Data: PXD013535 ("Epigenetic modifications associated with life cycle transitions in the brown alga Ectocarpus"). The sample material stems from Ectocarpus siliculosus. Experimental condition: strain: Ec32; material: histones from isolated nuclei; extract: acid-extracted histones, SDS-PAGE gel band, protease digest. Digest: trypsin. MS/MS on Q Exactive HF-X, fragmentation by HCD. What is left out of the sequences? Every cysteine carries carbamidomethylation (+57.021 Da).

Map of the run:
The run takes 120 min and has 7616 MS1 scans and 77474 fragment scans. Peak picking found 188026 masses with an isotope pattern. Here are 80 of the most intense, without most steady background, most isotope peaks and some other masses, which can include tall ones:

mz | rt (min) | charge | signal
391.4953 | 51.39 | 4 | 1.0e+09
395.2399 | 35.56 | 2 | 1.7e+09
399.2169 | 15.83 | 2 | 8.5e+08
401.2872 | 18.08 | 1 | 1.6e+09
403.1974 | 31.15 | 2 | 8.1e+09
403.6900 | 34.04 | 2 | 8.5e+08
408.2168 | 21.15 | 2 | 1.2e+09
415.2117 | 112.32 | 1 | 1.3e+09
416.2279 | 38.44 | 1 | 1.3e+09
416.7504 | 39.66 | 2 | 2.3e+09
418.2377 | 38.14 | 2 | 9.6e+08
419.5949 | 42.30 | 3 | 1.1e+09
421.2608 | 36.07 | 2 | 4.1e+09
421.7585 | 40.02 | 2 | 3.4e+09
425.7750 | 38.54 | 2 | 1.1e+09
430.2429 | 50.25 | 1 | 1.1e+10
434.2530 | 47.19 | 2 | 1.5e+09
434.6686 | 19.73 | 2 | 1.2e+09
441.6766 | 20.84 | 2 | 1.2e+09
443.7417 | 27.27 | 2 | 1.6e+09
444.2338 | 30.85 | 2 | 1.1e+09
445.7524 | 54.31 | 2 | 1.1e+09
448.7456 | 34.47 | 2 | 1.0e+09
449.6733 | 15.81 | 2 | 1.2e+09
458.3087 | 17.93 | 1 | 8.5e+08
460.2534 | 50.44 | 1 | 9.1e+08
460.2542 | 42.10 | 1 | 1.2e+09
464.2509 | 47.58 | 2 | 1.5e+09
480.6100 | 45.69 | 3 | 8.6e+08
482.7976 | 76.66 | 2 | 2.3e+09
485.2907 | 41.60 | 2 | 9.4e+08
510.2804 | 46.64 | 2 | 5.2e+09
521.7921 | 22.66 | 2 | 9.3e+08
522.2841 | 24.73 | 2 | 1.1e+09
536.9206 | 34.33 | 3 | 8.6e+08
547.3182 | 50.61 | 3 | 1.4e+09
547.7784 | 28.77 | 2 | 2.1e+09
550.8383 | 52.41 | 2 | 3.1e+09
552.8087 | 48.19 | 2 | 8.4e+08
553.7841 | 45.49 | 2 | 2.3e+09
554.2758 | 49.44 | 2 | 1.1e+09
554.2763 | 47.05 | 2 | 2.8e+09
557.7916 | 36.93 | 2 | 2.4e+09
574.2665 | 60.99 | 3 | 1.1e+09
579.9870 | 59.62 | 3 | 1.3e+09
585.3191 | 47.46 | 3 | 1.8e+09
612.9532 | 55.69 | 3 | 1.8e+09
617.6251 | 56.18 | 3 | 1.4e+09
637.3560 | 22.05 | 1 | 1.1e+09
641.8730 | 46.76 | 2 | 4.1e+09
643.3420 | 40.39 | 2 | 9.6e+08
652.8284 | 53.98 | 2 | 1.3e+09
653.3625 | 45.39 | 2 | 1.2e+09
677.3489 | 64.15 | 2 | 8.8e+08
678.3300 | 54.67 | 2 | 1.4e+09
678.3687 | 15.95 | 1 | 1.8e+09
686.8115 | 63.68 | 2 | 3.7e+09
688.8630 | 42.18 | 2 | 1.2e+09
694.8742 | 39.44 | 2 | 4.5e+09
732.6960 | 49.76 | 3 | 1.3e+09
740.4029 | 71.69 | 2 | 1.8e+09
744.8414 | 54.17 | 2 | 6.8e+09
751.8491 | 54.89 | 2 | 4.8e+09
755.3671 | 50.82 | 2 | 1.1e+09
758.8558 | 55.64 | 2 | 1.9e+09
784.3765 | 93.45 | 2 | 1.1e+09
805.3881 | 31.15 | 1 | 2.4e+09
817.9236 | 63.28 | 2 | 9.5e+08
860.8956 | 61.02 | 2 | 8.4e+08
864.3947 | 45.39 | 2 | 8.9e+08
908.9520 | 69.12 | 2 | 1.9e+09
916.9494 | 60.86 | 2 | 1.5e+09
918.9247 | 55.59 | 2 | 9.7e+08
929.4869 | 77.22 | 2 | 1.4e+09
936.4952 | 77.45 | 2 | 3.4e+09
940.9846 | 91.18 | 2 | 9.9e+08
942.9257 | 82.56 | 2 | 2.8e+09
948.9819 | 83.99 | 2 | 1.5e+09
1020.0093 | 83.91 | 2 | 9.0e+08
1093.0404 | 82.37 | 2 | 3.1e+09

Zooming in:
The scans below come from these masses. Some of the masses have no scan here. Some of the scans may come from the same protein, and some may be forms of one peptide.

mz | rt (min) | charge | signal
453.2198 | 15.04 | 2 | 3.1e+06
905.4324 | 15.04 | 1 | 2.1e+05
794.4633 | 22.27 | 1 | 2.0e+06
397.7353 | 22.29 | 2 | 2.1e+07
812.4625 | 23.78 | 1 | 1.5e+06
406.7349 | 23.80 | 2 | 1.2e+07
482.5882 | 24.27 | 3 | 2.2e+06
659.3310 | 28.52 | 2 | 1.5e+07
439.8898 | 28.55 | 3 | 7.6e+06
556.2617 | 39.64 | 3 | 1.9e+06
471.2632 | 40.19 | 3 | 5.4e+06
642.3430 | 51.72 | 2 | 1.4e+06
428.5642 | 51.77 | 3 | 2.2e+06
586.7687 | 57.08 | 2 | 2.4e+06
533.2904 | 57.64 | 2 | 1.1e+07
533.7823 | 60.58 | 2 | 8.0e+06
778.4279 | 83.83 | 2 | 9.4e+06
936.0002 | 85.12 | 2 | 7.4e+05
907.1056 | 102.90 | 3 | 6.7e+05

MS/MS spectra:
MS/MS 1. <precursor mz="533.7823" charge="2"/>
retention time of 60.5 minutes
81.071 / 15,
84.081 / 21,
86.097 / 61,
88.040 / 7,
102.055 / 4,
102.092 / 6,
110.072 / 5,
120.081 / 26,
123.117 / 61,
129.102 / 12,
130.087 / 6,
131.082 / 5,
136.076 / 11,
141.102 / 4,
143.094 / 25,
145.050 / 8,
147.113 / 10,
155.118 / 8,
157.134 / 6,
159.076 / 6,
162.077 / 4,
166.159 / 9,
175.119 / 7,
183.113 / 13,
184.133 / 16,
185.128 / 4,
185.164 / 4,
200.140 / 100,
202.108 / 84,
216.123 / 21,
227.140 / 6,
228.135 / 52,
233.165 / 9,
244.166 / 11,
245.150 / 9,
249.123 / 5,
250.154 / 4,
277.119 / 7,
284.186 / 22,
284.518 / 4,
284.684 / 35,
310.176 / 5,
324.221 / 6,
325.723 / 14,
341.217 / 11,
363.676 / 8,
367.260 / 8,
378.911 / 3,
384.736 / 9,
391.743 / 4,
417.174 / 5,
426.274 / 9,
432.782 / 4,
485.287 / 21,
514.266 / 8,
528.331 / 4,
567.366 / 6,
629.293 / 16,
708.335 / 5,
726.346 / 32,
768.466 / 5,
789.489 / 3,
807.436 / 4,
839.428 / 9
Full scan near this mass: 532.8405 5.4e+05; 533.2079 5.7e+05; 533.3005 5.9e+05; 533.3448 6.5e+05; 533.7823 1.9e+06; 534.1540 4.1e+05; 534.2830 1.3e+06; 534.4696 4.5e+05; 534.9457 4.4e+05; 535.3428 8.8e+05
Peak labels:
a2	200.140
imm(L/I)	86.097
b2	228.135
y6	726.346
imm(F)	120.081
imm(K-17)	84.081
y5	629.293
y1-18	129.102
b3	341.217
imm(Y)	136.076
y1	147.113
y7	839.428
y4	514.266
y6^2+	363.676
y1-17	130.087
y2	310.176
int. PN(+0.98)GF	417.174
y4-17^2+	249.123
Ranked matches:
  NILPN(+0.98)GFYK	secure

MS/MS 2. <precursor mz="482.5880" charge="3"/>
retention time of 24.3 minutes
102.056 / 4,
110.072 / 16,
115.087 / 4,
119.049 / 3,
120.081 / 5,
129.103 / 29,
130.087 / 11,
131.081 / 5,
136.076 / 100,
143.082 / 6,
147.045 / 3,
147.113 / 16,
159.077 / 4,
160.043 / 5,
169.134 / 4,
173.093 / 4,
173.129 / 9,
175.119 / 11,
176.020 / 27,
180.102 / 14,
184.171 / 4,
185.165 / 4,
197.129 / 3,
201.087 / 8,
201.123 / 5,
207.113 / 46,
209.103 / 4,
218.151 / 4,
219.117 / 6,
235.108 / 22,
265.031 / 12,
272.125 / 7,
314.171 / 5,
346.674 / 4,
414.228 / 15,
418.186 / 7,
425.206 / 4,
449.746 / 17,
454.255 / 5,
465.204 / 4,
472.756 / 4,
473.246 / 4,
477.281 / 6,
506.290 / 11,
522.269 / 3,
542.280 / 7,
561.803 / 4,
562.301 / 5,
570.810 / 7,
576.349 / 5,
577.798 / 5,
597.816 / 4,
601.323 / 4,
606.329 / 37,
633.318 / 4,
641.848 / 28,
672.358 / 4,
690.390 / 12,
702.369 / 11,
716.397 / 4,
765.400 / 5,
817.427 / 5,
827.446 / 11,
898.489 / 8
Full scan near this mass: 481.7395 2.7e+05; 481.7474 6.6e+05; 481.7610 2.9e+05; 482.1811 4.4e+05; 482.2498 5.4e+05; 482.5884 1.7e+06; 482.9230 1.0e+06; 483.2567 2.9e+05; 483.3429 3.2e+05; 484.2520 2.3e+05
Peak labels:
imm(Y)	136.076
a2	207.113
y11^2+	606.329
y1-18	129.103
y12^2+	641.848
b2	235.108
y8^2+	449.746
y1	147.113
imm(H)	110.072
y7^2+	414.228
y6	690.390
y9^2+	506.290
y7	827.446
y1-17	130.087
int. AE	201.087
y8	898.489
int. AAE	272.125
y10^2+	570.810
int. AA	143.082
y4	477.281
y5	576.349
y10-17^2+	562.301
int. AEI	314.171
y11-17^2+	597.816
imm(E)	102.056
y10-18^2+	561.803
int. AH	209.103
int. AA-28	115.087
int. AE-28	173.093
Ranked matches:
  YAAEIAHNVSSRK	secure

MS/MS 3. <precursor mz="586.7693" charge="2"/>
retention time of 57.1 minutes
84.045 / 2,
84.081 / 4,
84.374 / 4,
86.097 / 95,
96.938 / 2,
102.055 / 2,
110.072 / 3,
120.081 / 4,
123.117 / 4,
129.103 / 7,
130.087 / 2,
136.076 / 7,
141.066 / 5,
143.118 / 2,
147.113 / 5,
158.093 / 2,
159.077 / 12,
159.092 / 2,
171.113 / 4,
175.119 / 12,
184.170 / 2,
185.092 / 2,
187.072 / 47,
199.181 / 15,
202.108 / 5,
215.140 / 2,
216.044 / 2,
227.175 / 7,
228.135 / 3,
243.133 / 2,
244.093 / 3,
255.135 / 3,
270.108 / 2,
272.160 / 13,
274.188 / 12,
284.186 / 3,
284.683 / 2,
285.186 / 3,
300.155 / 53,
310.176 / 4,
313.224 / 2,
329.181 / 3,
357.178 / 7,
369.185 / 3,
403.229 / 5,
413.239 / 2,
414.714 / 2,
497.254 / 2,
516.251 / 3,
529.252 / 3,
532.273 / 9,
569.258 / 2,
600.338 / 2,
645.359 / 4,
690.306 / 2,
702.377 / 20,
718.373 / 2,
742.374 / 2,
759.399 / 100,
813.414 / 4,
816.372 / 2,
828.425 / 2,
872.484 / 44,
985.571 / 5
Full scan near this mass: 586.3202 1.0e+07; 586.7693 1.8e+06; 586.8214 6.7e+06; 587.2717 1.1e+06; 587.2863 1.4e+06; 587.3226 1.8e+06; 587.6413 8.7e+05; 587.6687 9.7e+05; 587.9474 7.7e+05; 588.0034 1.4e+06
Peak labels:
imm(L/I)	86.097
int. ADL	300.155
int. GADL	357.178
imm(Y)	136.076
y1-18	129.103
y1	147.113
imm(F)	120.081
imm(K-17)	84.081
y7	813.414
y2	310.176
y9^2+	529.252
int. GAD	244.093
a2	185.092
y1-17	130.087
y9-64^2+	497.254
Ranked matches:
  DPM(+15.99)GADLFYK	probable

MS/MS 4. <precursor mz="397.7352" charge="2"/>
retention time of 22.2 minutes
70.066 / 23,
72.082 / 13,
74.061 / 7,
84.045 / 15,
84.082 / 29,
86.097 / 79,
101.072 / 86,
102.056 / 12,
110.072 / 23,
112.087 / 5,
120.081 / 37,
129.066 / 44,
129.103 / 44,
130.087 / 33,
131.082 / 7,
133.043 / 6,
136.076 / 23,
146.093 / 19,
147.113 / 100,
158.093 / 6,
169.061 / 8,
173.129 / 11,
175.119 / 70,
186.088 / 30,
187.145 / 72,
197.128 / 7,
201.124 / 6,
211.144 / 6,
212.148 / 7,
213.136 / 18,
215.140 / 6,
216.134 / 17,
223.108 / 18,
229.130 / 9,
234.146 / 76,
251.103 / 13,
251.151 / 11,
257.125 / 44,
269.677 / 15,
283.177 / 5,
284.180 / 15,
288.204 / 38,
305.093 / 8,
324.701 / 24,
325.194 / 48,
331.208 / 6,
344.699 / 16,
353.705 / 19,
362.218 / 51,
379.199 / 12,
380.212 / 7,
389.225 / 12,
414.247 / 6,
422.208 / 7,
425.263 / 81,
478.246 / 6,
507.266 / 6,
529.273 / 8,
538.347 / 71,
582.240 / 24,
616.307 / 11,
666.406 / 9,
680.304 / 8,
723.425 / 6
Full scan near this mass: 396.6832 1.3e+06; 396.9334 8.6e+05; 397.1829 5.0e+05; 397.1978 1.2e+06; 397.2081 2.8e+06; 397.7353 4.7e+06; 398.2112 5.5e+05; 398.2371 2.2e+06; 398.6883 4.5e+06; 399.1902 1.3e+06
Peak labels:
a2	101.072
y3	425.263
imm(L/I)	86.097
y4	538.347
y1	175.119
y6^2+	362.218
y5-17^2+	325.194
b2	129.066
b3	257.125
y2	288.204
int. GQ	186.088
imm(H)	110.072
y6-17^2+	353.705
imm(Q-17)	84.045
y4^2+	269.677
p-17^2+	389.225
int. LH	251.151
y5	666.406
a3	229.130
y6	723.425
y1-17	158.093
b5	507.266
imm(R-17)	112.087
Ranked matches:
  AGQLHIR	secure

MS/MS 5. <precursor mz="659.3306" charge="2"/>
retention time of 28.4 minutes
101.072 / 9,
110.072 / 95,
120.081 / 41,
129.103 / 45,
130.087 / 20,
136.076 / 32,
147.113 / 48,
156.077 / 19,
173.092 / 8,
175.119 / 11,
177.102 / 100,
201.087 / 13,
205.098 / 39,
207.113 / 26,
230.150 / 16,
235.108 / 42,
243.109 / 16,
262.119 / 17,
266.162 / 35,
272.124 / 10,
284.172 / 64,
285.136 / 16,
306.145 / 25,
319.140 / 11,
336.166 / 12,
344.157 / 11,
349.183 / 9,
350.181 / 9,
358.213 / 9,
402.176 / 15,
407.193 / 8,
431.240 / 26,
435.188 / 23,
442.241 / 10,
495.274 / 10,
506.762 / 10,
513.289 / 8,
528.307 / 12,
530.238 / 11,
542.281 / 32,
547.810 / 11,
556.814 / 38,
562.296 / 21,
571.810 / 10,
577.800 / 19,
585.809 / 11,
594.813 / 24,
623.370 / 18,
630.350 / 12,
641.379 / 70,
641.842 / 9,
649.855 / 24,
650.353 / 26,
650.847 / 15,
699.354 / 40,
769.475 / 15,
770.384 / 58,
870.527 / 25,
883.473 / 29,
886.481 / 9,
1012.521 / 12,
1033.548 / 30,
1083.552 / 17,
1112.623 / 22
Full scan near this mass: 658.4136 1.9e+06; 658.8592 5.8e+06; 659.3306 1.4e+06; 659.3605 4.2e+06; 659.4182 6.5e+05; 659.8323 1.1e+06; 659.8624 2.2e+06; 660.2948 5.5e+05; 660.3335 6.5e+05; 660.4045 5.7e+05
Against scan 2, the neutral mass is about 128.10 Da lighter. Shared peaks include scan 2's b2. Moved by the same mass, divided by the ion's charge: that scan's y4 to 349.183 (y3 here), y6 to 562.296 (y5 here), y7 to 699.354 (y6 here), y7^2+ to 350.181 (y6^2+ here), y8 to 770.384 (y7 here).
Peak labels:
imm(H)	110.072
y7	770.384
b2	235.108
y6	699.354
imm(Y)	136.076
y10^2+	542.281
y8	883.473
a2	207.113
b3	306.145
b4	435.188
y5	562.296
y11^2+	577.800
y10	1083.552
y9	1012.521
y1	175.119
y9^2+	506.762
y8^2+	442.241
int. AAE	272.124
y3	349.183
y6^2+	350.181
a4	407.193
Ranked matches:
  YAAEIAHNVSSR	secure
Likely co-fragmented peptide: GFGGQTKPIFHK (2+, m/z 658.86): y1 147.113, b2 205.098, b3 262.119, y2 284.172, b4 319.140, y3 431.240, y5 641.379, y6 769.475, b9 886.481, b10 1033.548, y10 1112.623

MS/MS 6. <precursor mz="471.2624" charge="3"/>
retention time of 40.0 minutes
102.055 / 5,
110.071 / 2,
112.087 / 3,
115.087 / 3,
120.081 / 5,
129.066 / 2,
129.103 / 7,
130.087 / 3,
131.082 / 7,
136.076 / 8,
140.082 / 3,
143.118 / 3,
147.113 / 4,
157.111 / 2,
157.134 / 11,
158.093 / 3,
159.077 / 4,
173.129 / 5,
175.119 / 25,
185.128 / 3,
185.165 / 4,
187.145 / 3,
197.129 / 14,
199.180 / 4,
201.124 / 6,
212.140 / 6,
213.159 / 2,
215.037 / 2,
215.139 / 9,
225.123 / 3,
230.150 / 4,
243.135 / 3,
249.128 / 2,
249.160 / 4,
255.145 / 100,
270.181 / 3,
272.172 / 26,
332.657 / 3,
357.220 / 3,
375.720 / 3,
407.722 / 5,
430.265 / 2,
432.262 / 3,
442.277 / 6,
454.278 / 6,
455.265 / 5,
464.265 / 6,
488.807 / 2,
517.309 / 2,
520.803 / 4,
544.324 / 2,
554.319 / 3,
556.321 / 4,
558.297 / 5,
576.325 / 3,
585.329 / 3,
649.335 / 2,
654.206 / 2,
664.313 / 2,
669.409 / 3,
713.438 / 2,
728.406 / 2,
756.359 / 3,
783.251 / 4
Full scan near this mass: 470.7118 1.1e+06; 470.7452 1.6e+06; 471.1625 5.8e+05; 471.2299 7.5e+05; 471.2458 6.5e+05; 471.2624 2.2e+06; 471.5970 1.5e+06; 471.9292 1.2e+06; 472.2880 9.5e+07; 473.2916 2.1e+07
Peak labels:
a2	215.139
y1-18	129.103
y7^2+	464.265
a1	102.055
y6^2+	407.722
y8^2+	520.803
y1	147.113
y9^2+	585.329
b2	243.135
b2-18	225.123
y4	554.319
y1-17	130.087
imm(R-17)	112.087
y7-64^2+	432.262
y6-64^2+	375.720
y9-18^2+	576.325
imm(H)	110.071
y8-64^2+	488.807
Ranked matches:
  ELELLLM(+15.99)HNRK	probable

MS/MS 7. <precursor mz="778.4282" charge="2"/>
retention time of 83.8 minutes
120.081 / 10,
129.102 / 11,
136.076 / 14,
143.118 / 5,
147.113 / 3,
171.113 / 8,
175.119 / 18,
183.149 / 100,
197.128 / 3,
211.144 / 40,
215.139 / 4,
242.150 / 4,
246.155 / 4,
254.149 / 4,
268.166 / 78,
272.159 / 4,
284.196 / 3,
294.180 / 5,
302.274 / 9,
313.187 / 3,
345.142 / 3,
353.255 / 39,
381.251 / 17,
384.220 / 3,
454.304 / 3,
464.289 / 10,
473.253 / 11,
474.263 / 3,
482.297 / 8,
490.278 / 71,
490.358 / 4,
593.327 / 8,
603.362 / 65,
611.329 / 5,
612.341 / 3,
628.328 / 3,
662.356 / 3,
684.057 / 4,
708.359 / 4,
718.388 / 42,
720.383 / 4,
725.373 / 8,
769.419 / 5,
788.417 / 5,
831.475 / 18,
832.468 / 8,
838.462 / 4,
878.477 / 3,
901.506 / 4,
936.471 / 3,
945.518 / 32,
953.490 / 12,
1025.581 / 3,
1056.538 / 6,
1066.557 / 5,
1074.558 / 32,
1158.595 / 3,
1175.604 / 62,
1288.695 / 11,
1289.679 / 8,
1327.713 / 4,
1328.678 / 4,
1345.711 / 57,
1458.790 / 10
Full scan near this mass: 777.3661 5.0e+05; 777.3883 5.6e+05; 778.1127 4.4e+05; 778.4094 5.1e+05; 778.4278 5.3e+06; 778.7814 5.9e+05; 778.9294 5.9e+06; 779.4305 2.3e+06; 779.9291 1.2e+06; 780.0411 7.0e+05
Peak labels:
a2	183.149
b3	268.166
y4	490.278
y5	603.362
y10	1175.604
y12	1345.711
y6	718.388
b2	211.144
a4	353.255
y9	1074.558
y8	945.518
y1	175.119
y7	831.475
b4	381.251
b9	953.490
y8^2+	473.253
y11	1288.695
b5-18	464.289
y13	1458.790
imm(F)	120.081
int. LG	171.113
b7	725.373
b6-18	593.327
b5	482.297
y9-18	1056.538
int. LG-28	143.118
b6	611.329
p-18^2+	769.419
int. GLT	272.159
int. LT	215.139
y12-17	1328.678
int. GLT-18	254.149
b7-17	708.359
b8	838.462
y2	246.155
y12-18	1327.713
int. LGL	284.196
y10-17	1158.595
b9-17	936.471
int. LT-18	197.128
a5	454.304
int. TEN	345.142
Ranked matches:
  PLGLTENIDIPFAR	secure

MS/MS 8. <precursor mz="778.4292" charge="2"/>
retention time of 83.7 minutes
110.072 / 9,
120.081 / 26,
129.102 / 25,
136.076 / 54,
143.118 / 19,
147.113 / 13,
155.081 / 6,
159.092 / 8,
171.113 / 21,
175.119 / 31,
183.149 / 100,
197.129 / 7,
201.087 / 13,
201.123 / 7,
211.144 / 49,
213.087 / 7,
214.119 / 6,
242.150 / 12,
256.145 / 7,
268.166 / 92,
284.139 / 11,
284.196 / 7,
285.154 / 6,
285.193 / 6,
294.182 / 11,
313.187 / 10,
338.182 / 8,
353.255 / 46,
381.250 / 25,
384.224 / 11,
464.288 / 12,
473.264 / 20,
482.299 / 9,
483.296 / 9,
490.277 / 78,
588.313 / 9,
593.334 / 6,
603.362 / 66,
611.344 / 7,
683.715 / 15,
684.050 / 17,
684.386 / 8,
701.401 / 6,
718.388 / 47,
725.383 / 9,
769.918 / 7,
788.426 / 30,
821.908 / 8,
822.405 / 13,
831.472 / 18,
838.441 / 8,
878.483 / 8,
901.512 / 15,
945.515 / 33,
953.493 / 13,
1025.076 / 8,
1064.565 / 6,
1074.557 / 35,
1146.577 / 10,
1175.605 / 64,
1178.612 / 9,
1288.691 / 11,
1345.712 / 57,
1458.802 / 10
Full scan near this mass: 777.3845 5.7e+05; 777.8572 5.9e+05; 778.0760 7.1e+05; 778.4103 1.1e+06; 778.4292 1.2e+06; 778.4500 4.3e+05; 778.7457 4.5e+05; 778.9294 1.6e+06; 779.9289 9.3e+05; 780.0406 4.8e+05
Same precursor as scan 7 and at about the same time. Shared peaks include scan 7's y7, y8, y8^2+, y9, y10, y11, y12 and y13.
Peak labels:
a2	183.149
b3	268.166
y4	490.277
y5	603.362
y10	1175.605
y12	1345.712
b2	211.144
y6	718.388
a4	353.255
y9	1074.557
y8	945.515
y1	175.119
imm(F)	120.081
b4	381.250
int. LG	171.113
y8^2+	473.264
int. LG-28	143.118
y7	831.472
b9	953.493
b5-18	464.288
y11	1288.691
y13	1458.802
b5	482.299
b7	725.383
int. LGL	284.196
p-17^2+	769.918
b6	611.344
b6-18	593.334
Ranked matches:
  PLGLTENIDIPFAR	secure

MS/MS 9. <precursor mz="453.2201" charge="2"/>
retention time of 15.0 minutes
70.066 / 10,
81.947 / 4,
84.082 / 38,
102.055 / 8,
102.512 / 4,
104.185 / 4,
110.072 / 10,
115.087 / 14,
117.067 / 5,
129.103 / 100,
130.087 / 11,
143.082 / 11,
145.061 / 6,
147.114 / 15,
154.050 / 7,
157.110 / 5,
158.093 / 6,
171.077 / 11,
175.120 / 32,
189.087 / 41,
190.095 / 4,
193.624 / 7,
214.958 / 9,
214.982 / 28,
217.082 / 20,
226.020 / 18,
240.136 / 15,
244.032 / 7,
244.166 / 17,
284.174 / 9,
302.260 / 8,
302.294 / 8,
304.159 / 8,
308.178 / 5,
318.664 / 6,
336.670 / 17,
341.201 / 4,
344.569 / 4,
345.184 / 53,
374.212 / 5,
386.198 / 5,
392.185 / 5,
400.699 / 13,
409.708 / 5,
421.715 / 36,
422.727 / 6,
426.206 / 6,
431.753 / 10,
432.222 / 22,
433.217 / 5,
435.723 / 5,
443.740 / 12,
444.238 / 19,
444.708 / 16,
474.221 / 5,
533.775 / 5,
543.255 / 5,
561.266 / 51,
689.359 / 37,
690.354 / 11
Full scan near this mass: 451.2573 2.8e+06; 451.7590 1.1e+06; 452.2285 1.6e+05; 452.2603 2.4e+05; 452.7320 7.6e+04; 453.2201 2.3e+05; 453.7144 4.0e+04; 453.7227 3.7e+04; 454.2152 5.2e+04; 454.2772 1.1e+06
Peak labels:
y4	561.266
a2	189.087
imm(K-17)	84.082
y5	689.359
y1	175.120
y3	432.222
b2	217.082
y5-17^2+	336.670
p-17^2+	444.708
y6-18^2+	400.699
imm(E)	102.055
y2	304.159
y1-17	158.093
y6^2+	409.708
b4	474.221
y1-18	157.110
y4-18	543.255
Ranked matches:
  SEKEQER	secure

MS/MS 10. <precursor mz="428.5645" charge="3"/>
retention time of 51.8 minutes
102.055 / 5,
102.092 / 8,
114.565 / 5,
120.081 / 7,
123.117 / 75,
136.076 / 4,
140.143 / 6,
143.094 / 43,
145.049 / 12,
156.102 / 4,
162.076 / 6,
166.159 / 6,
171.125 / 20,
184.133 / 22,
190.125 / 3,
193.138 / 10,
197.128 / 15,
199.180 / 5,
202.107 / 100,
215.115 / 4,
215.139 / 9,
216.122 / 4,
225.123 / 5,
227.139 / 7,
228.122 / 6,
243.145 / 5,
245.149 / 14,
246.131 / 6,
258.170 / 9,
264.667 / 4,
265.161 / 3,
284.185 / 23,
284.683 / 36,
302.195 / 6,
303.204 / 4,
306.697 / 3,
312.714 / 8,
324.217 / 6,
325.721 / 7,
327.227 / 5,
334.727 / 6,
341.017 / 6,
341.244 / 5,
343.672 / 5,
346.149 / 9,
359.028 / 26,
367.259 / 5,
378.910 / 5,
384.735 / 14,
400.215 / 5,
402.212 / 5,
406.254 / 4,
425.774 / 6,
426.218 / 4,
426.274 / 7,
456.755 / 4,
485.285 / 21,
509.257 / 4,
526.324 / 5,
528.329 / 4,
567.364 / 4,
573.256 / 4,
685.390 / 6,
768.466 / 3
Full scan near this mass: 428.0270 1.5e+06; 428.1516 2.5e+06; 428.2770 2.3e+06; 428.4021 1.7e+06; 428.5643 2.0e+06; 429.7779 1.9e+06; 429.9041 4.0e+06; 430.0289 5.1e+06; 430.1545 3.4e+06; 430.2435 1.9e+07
Relative to scan 6, the neutral mass is about 128.09 Da lighter. Moved by the same mass, divided by the ion's charge: scan 6's y4 to 426.218 (y3 here), y6^2+ to 343.672 (y5^2+ here), y7^2+ to 400.215 (y6^2+ here), y8^2+ to 456.755 (y7^2+ here).
Peak labels:
a2	215.139
y6^2+	400.215
y5^2+	343.672
a1	102.055
b2-18	225.123
y7^2+	456.755
y3	426.218
y4	573.256
y4-64	509.257
Ranked matches:
  ELELLLM(+15.99)HNR	probable

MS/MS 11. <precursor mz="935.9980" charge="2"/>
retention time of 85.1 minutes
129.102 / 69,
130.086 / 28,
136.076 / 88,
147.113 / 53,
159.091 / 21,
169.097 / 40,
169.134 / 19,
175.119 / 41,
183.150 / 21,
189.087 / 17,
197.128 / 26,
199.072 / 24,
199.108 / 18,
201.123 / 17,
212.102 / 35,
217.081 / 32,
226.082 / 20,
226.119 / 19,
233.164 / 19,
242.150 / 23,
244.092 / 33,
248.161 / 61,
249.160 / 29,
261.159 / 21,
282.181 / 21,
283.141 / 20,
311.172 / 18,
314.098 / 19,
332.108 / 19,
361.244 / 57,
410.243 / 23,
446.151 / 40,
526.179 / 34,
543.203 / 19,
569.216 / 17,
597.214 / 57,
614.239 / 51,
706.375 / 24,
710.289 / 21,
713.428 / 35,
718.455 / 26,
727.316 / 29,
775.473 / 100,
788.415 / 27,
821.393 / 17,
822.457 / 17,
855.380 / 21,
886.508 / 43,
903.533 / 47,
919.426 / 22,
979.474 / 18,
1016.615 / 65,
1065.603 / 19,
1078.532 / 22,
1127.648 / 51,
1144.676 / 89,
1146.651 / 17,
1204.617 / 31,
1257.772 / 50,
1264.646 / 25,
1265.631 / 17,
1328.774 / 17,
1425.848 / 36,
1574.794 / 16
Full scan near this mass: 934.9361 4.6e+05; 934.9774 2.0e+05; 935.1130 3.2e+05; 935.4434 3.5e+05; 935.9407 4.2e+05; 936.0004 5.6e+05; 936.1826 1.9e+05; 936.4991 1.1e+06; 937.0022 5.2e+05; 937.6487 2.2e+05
Peak labels:
y7	775.473
y10	1144.676
y1-18	129.102
y9	1016.615
y2	248.161
b6-17	597.214
y3	361.244
y1	147.113
b6	614.239
y10-17	1127.648
y11	1257.772
y8	903.533
y8-17	886.508
int. PA	169.097
b4	446.151
y13	1425.848
y13^2+	713.428
int. NP	212.102
b5-17	526.179
b2	217.081
b7	727.316
y1-17	130.086
y6	718.455
b2-18	199.072
int. IQ	242.150
int. PAIQ	410.243
b10-18	1078.532
b8	855.380
int. FI	261.159
b7-17	710.289
int. PAI	282.181
int. NPA	283.141
b3	332.108
b3-18	314.098
b5	543.203
int. FI-28	233.164
y12	1328.774
a2	189.087
Ranked matches:
  DTDNPAIQLQGPFIITK	secure

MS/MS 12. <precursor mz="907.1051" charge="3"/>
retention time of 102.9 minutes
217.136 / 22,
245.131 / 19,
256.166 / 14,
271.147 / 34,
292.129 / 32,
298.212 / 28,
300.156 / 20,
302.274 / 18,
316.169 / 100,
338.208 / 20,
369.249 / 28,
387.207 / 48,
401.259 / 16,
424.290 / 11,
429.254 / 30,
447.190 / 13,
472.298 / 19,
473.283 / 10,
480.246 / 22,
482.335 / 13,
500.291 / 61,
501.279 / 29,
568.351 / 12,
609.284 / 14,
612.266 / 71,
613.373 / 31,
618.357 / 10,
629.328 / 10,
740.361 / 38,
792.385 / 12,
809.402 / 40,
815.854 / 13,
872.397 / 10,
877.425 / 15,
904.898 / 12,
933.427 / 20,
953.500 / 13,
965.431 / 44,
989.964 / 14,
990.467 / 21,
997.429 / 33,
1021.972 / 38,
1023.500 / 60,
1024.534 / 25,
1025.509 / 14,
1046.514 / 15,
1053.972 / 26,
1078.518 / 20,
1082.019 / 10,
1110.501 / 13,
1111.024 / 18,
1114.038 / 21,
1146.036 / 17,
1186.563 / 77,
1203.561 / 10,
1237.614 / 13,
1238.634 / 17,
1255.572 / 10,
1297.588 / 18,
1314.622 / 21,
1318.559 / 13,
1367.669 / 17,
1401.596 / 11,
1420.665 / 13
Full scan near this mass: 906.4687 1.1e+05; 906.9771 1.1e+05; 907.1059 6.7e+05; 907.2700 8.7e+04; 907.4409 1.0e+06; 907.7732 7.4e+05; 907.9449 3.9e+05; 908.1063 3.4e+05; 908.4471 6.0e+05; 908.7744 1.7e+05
Peak labels:
b3	316.169
y5	612.266
b5	500.291
int. AMLA	387.207
y16-64^2+	965.431
y17-64^2+	1021.972
y6	740.361
y16^2+	997.429
b6	613.373
b4	429.254
int. LAI	298.212
y17^2+	1053.972
y19-64^2+	1114.038
b17^2+	990.467
int. IGE	300.156
y18-64^2+	1078.518
a5	472.298
y19^2+	1146.036
a4	401.259
y7	877.425
y18^2+	1110.501
int. PSFD	447.190
y10	1318.559
y11-64	1401.596
Ranked matches:
  LAMLAIIGELTQM(+15.99)MM(+31.99)FHKPSFDF	outside chance
  LAMLAIIGELTQM(+15.99)M(+31.99)MFHKPSFDF	outside chance
Too few site-determining ions to place the modification firmly.

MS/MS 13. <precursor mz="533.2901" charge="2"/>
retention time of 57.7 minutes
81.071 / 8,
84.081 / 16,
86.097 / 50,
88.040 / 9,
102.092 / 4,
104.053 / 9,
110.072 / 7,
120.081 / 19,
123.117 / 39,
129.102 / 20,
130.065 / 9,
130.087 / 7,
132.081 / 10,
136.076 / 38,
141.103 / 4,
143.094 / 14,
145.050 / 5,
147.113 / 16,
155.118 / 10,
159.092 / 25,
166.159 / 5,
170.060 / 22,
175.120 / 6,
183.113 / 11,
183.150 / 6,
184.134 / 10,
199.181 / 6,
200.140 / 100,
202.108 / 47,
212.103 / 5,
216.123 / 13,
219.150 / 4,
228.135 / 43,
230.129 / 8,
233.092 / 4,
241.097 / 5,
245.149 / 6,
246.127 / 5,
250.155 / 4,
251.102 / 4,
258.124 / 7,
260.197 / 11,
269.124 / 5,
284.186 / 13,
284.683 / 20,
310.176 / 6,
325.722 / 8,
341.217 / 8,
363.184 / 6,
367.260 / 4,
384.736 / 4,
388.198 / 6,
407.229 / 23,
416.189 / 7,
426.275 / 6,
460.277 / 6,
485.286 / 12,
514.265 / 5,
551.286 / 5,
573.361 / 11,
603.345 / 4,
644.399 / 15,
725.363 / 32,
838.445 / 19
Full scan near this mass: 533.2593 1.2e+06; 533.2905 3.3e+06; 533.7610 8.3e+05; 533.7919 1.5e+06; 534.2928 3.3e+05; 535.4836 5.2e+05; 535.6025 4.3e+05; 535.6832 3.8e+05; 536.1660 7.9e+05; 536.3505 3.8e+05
Relative to scan 1, the neutral mass is about 0.98 Da lighter. The peaks in common include that scan's b2, b3, y1, y2 and y4. Moved by the same mass, divided by the ion's charge: that scan's y6 to 725.363, y6^2+ to 363.184, y7 to 838.445.
Peak labels:
a2	200.140
imm(L/I)	86.097
b2	228.135
imm(Y)	136.076
y6	725.363
y1-18	129.102
imm(F)	120.081
y7	838.445
imm(K-17)	84.081
y1	147.113
b3	341.217
y1-17	130.087
int. PNGF	416.189
y6^2+	363.184
y2	310.176
y4	514.265
int. PNG	269.124
Ranked matches:
  NILPNGFYK	secure

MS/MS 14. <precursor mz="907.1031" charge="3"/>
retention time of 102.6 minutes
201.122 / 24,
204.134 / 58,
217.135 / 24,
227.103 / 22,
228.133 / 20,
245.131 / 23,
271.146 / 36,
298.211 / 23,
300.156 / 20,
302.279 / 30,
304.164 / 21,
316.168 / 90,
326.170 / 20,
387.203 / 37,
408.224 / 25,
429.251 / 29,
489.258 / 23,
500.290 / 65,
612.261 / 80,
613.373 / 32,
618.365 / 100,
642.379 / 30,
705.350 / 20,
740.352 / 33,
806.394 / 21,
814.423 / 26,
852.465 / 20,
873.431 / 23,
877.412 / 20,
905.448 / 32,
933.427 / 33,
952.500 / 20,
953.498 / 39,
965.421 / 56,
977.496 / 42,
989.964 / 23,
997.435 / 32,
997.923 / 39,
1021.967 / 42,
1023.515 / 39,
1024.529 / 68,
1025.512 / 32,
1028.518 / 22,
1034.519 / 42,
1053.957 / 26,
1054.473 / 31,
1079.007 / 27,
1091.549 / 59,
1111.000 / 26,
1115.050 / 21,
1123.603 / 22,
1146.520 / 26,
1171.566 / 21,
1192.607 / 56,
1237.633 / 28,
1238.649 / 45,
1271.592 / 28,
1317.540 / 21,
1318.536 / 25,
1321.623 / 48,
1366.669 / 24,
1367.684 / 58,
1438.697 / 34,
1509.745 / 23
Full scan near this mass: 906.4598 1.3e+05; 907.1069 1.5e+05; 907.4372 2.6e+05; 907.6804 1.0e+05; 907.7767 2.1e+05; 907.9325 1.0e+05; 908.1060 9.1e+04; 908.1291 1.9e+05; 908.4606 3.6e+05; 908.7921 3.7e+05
Peak labels:
b3	316.168
y5	612.261
b5	500.290
y16-64^2+	965.421
y17-64^2+	1021.967
y6	740.352
y16^2+	997.435
b6	613.373
b4	429.251
y17^2+	1053.957
y10	1318.536
y7	877.412
Ranked matches:
  LAMLAIIGELTQM(+15.99)MM(+31.99)FHKPSFDF	outside chance
  LAMLAIIGELTQM(+15.99)M(+31.99)MFHKPSFDF	outside chance
  LAMLAIIGELTQMM(+31.99)M(+15.99)FHKPSFDF	outside chance
Too few site-determining ions to place the modification firmly.

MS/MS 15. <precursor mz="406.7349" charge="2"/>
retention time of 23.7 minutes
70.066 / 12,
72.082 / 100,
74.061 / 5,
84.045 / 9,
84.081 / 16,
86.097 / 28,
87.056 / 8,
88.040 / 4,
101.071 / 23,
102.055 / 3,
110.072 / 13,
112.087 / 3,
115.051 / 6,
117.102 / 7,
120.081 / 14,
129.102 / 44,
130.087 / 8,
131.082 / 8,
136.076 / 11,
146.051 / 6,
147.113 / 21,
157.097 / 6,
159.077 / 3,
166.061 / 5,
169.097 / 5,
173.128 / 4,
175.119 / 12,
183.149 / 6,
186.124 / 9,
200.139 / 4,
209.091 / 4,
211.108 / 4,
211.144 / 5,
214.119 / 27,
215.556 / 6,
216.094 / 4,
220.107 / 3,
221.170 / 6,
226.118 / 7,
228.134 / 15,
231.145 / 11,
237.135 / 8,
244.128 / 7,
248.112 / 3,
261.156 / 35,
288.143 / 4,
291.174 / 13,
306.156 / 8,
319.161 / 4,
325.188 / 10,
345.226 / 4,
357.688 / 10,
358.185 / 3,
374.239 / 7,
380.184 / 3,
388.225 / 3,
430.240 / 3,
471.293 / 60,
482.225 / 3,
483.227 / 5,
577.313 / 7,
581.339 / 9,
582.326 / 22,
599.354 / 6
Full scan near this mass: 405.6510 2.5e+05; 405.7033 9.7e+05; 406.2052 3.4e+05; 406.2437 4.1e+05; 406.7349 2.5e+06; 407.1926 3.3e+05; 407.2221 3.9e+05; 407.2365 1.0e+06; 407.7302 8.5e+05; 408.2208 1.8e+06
Peak labels:
imm(V)	72.082
y4	471.293
y1-18	129.102
y2	261.156
imm(L/I)	86.097
b3	214.119
imm(Q)	101.071
y5-17	582.326
y1	147.113
imm(K-17)	84.081
int. VQ	228.134
imm(P)	70.066
int. VQP	325.188
a3	186.124
imm(Q-17)	84.045
y1-17	130.087
a2	87.056
y3	374.239
y2-17	244.128
int. QP	226.118
y5	599.354
int. PL-28	183.149
int. GV	157.097
b2	115.051
int. PL	211.144
int. VQ-28	200.139
Ranked matches:
  GGVQPLNK	secure

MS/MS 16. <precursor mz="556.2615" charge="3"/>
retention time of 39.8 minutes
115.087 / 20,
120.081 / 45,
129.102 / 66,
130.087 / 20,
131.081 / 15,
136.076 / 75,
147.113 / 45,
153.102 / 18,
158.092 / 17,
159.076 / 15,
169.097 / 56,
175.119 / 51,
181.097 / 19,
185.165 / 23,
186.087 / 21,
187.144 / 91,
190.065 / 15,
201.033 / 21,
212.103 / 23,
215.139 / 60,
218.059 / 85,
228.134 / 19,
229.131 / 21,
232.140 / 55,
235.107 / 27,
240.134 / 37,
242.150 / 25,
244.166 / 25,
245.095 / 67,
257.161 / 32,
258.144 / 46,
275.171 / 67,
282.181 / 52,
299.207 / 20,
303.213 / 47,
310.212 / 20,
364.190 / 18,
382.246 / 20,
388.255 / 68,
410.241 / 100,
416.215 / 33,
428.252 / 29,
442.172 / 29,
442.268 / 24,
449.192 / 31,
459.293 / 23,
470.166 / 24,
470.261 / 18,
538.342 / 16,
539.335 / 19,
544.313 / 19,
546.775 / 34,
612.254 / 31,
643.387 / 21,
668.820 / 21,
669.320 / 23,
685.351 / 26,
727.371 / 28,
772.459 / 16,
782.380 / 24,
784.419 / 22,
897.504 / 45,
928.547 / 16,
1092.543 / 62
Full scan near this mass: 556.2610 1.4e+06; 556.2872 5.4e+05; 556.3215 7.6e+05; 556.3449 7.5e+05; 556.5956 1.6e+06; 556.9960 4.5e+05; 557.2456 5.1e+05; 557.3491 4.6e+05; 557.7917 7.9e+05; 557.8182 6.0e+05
Peak labels:
b2	218.059
imm(Y)	136.076
y10	1092.543
y1	175.119
y2	303.213
y10^2+	546.775
y7	782.380
y12^2+ isotope	669.320
y12^2+	668.820
y1-17	158.092
a2	190.065
Ranked matches:
  GCLPM(+15.99)PNVGYGSDKR	probable

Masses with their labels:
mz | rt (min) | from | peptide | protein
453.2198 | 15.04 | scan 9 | SEKEQER | LHCP9
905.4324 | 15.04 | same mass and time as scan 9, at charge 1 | SEKEQER | LHCP9
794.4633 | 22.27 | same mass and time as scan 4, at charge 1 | AGQLHIR | Ribosomal protein L32 (D8LTG6)
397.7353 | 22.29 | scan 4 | AGQLHIR | Ribosomal protein L32 (D8LTG6)
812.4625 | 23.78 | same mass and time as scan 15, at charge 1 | GGVQPLNK | Ribosomal protein L32 (D8LTG6)
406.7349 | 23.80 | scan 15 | GGVQPLNK | Ribosomal protein L32 (D8LTG6)
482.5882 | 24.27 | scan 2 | YAAEIAHNVSSRK | Ribosomal protein L32 (D8LTG6)
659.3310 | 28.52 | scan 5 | YAAEIAHNVSSR | Ribosomal protein L32 (D8LTG6)
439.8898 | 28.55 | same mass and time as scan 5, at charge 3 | YAAEIAHNVSSR | Ribosomal protein L32 (D8LTG6)
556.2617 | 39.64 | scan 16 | GCLPM(+15.99)PNVGYGSDKR | Ribosomal protein L32 (D8LTG6)
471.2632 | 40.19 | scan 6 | ELELLLM(+15.99)HNRK | Ribosomal protein L32 (D8LTG6)
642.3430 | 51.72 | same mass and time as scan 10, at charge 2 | ELELLLM(+15.99)HNR | Ribosomal protein L32 (D8LTG6)
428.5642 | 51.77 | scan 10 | ELELLLM(+15.99)HNR | Ribosomal protein L32 (D8LTG6)
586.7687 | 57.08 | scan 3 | DPM(+15.99)GADLFYK | LHCP9
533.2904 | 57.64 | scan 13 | NILPNGFYK | Ribosomal protein L32 (D8LTG6)
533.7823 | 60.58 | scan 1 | NILPN(+0.98)GFYK | Ribosomal protein L32 (D8LTG6)
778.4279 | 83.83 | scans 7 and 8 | PLGLTENIDIPFAR | LHCP9
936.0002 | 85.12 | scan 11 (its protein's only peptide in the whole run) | DTDNPAIQLQGPFIITK | Peroxidase (D7FQW8) (rests on one peptide)
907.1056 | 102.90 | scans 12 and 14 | LAMLAIIGELTQM(+15.99)MM(+31.99)FHKPSFDF (only a guess) | LHCP9, if the peptide is right

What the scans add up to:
- Scans 1, 2, 4, 5, 6, 10, 13, 15 and 16: 8 peptides of Ribosomal protein L32 (Esi_0082_0012, D8LTG6). These scans cover residues 2-9, 52-66, 69-77, 85-108 and 116-122 of its 136 residues.
- Scans 3, 7, 8 and 9: 3 peptides of Light harvesting complex protein (LHCP9, D8LMR8). These scans cover residues 70-83, 162-171 and 173-179 of its 212 residues. Scans 12 and 14 may belong here too.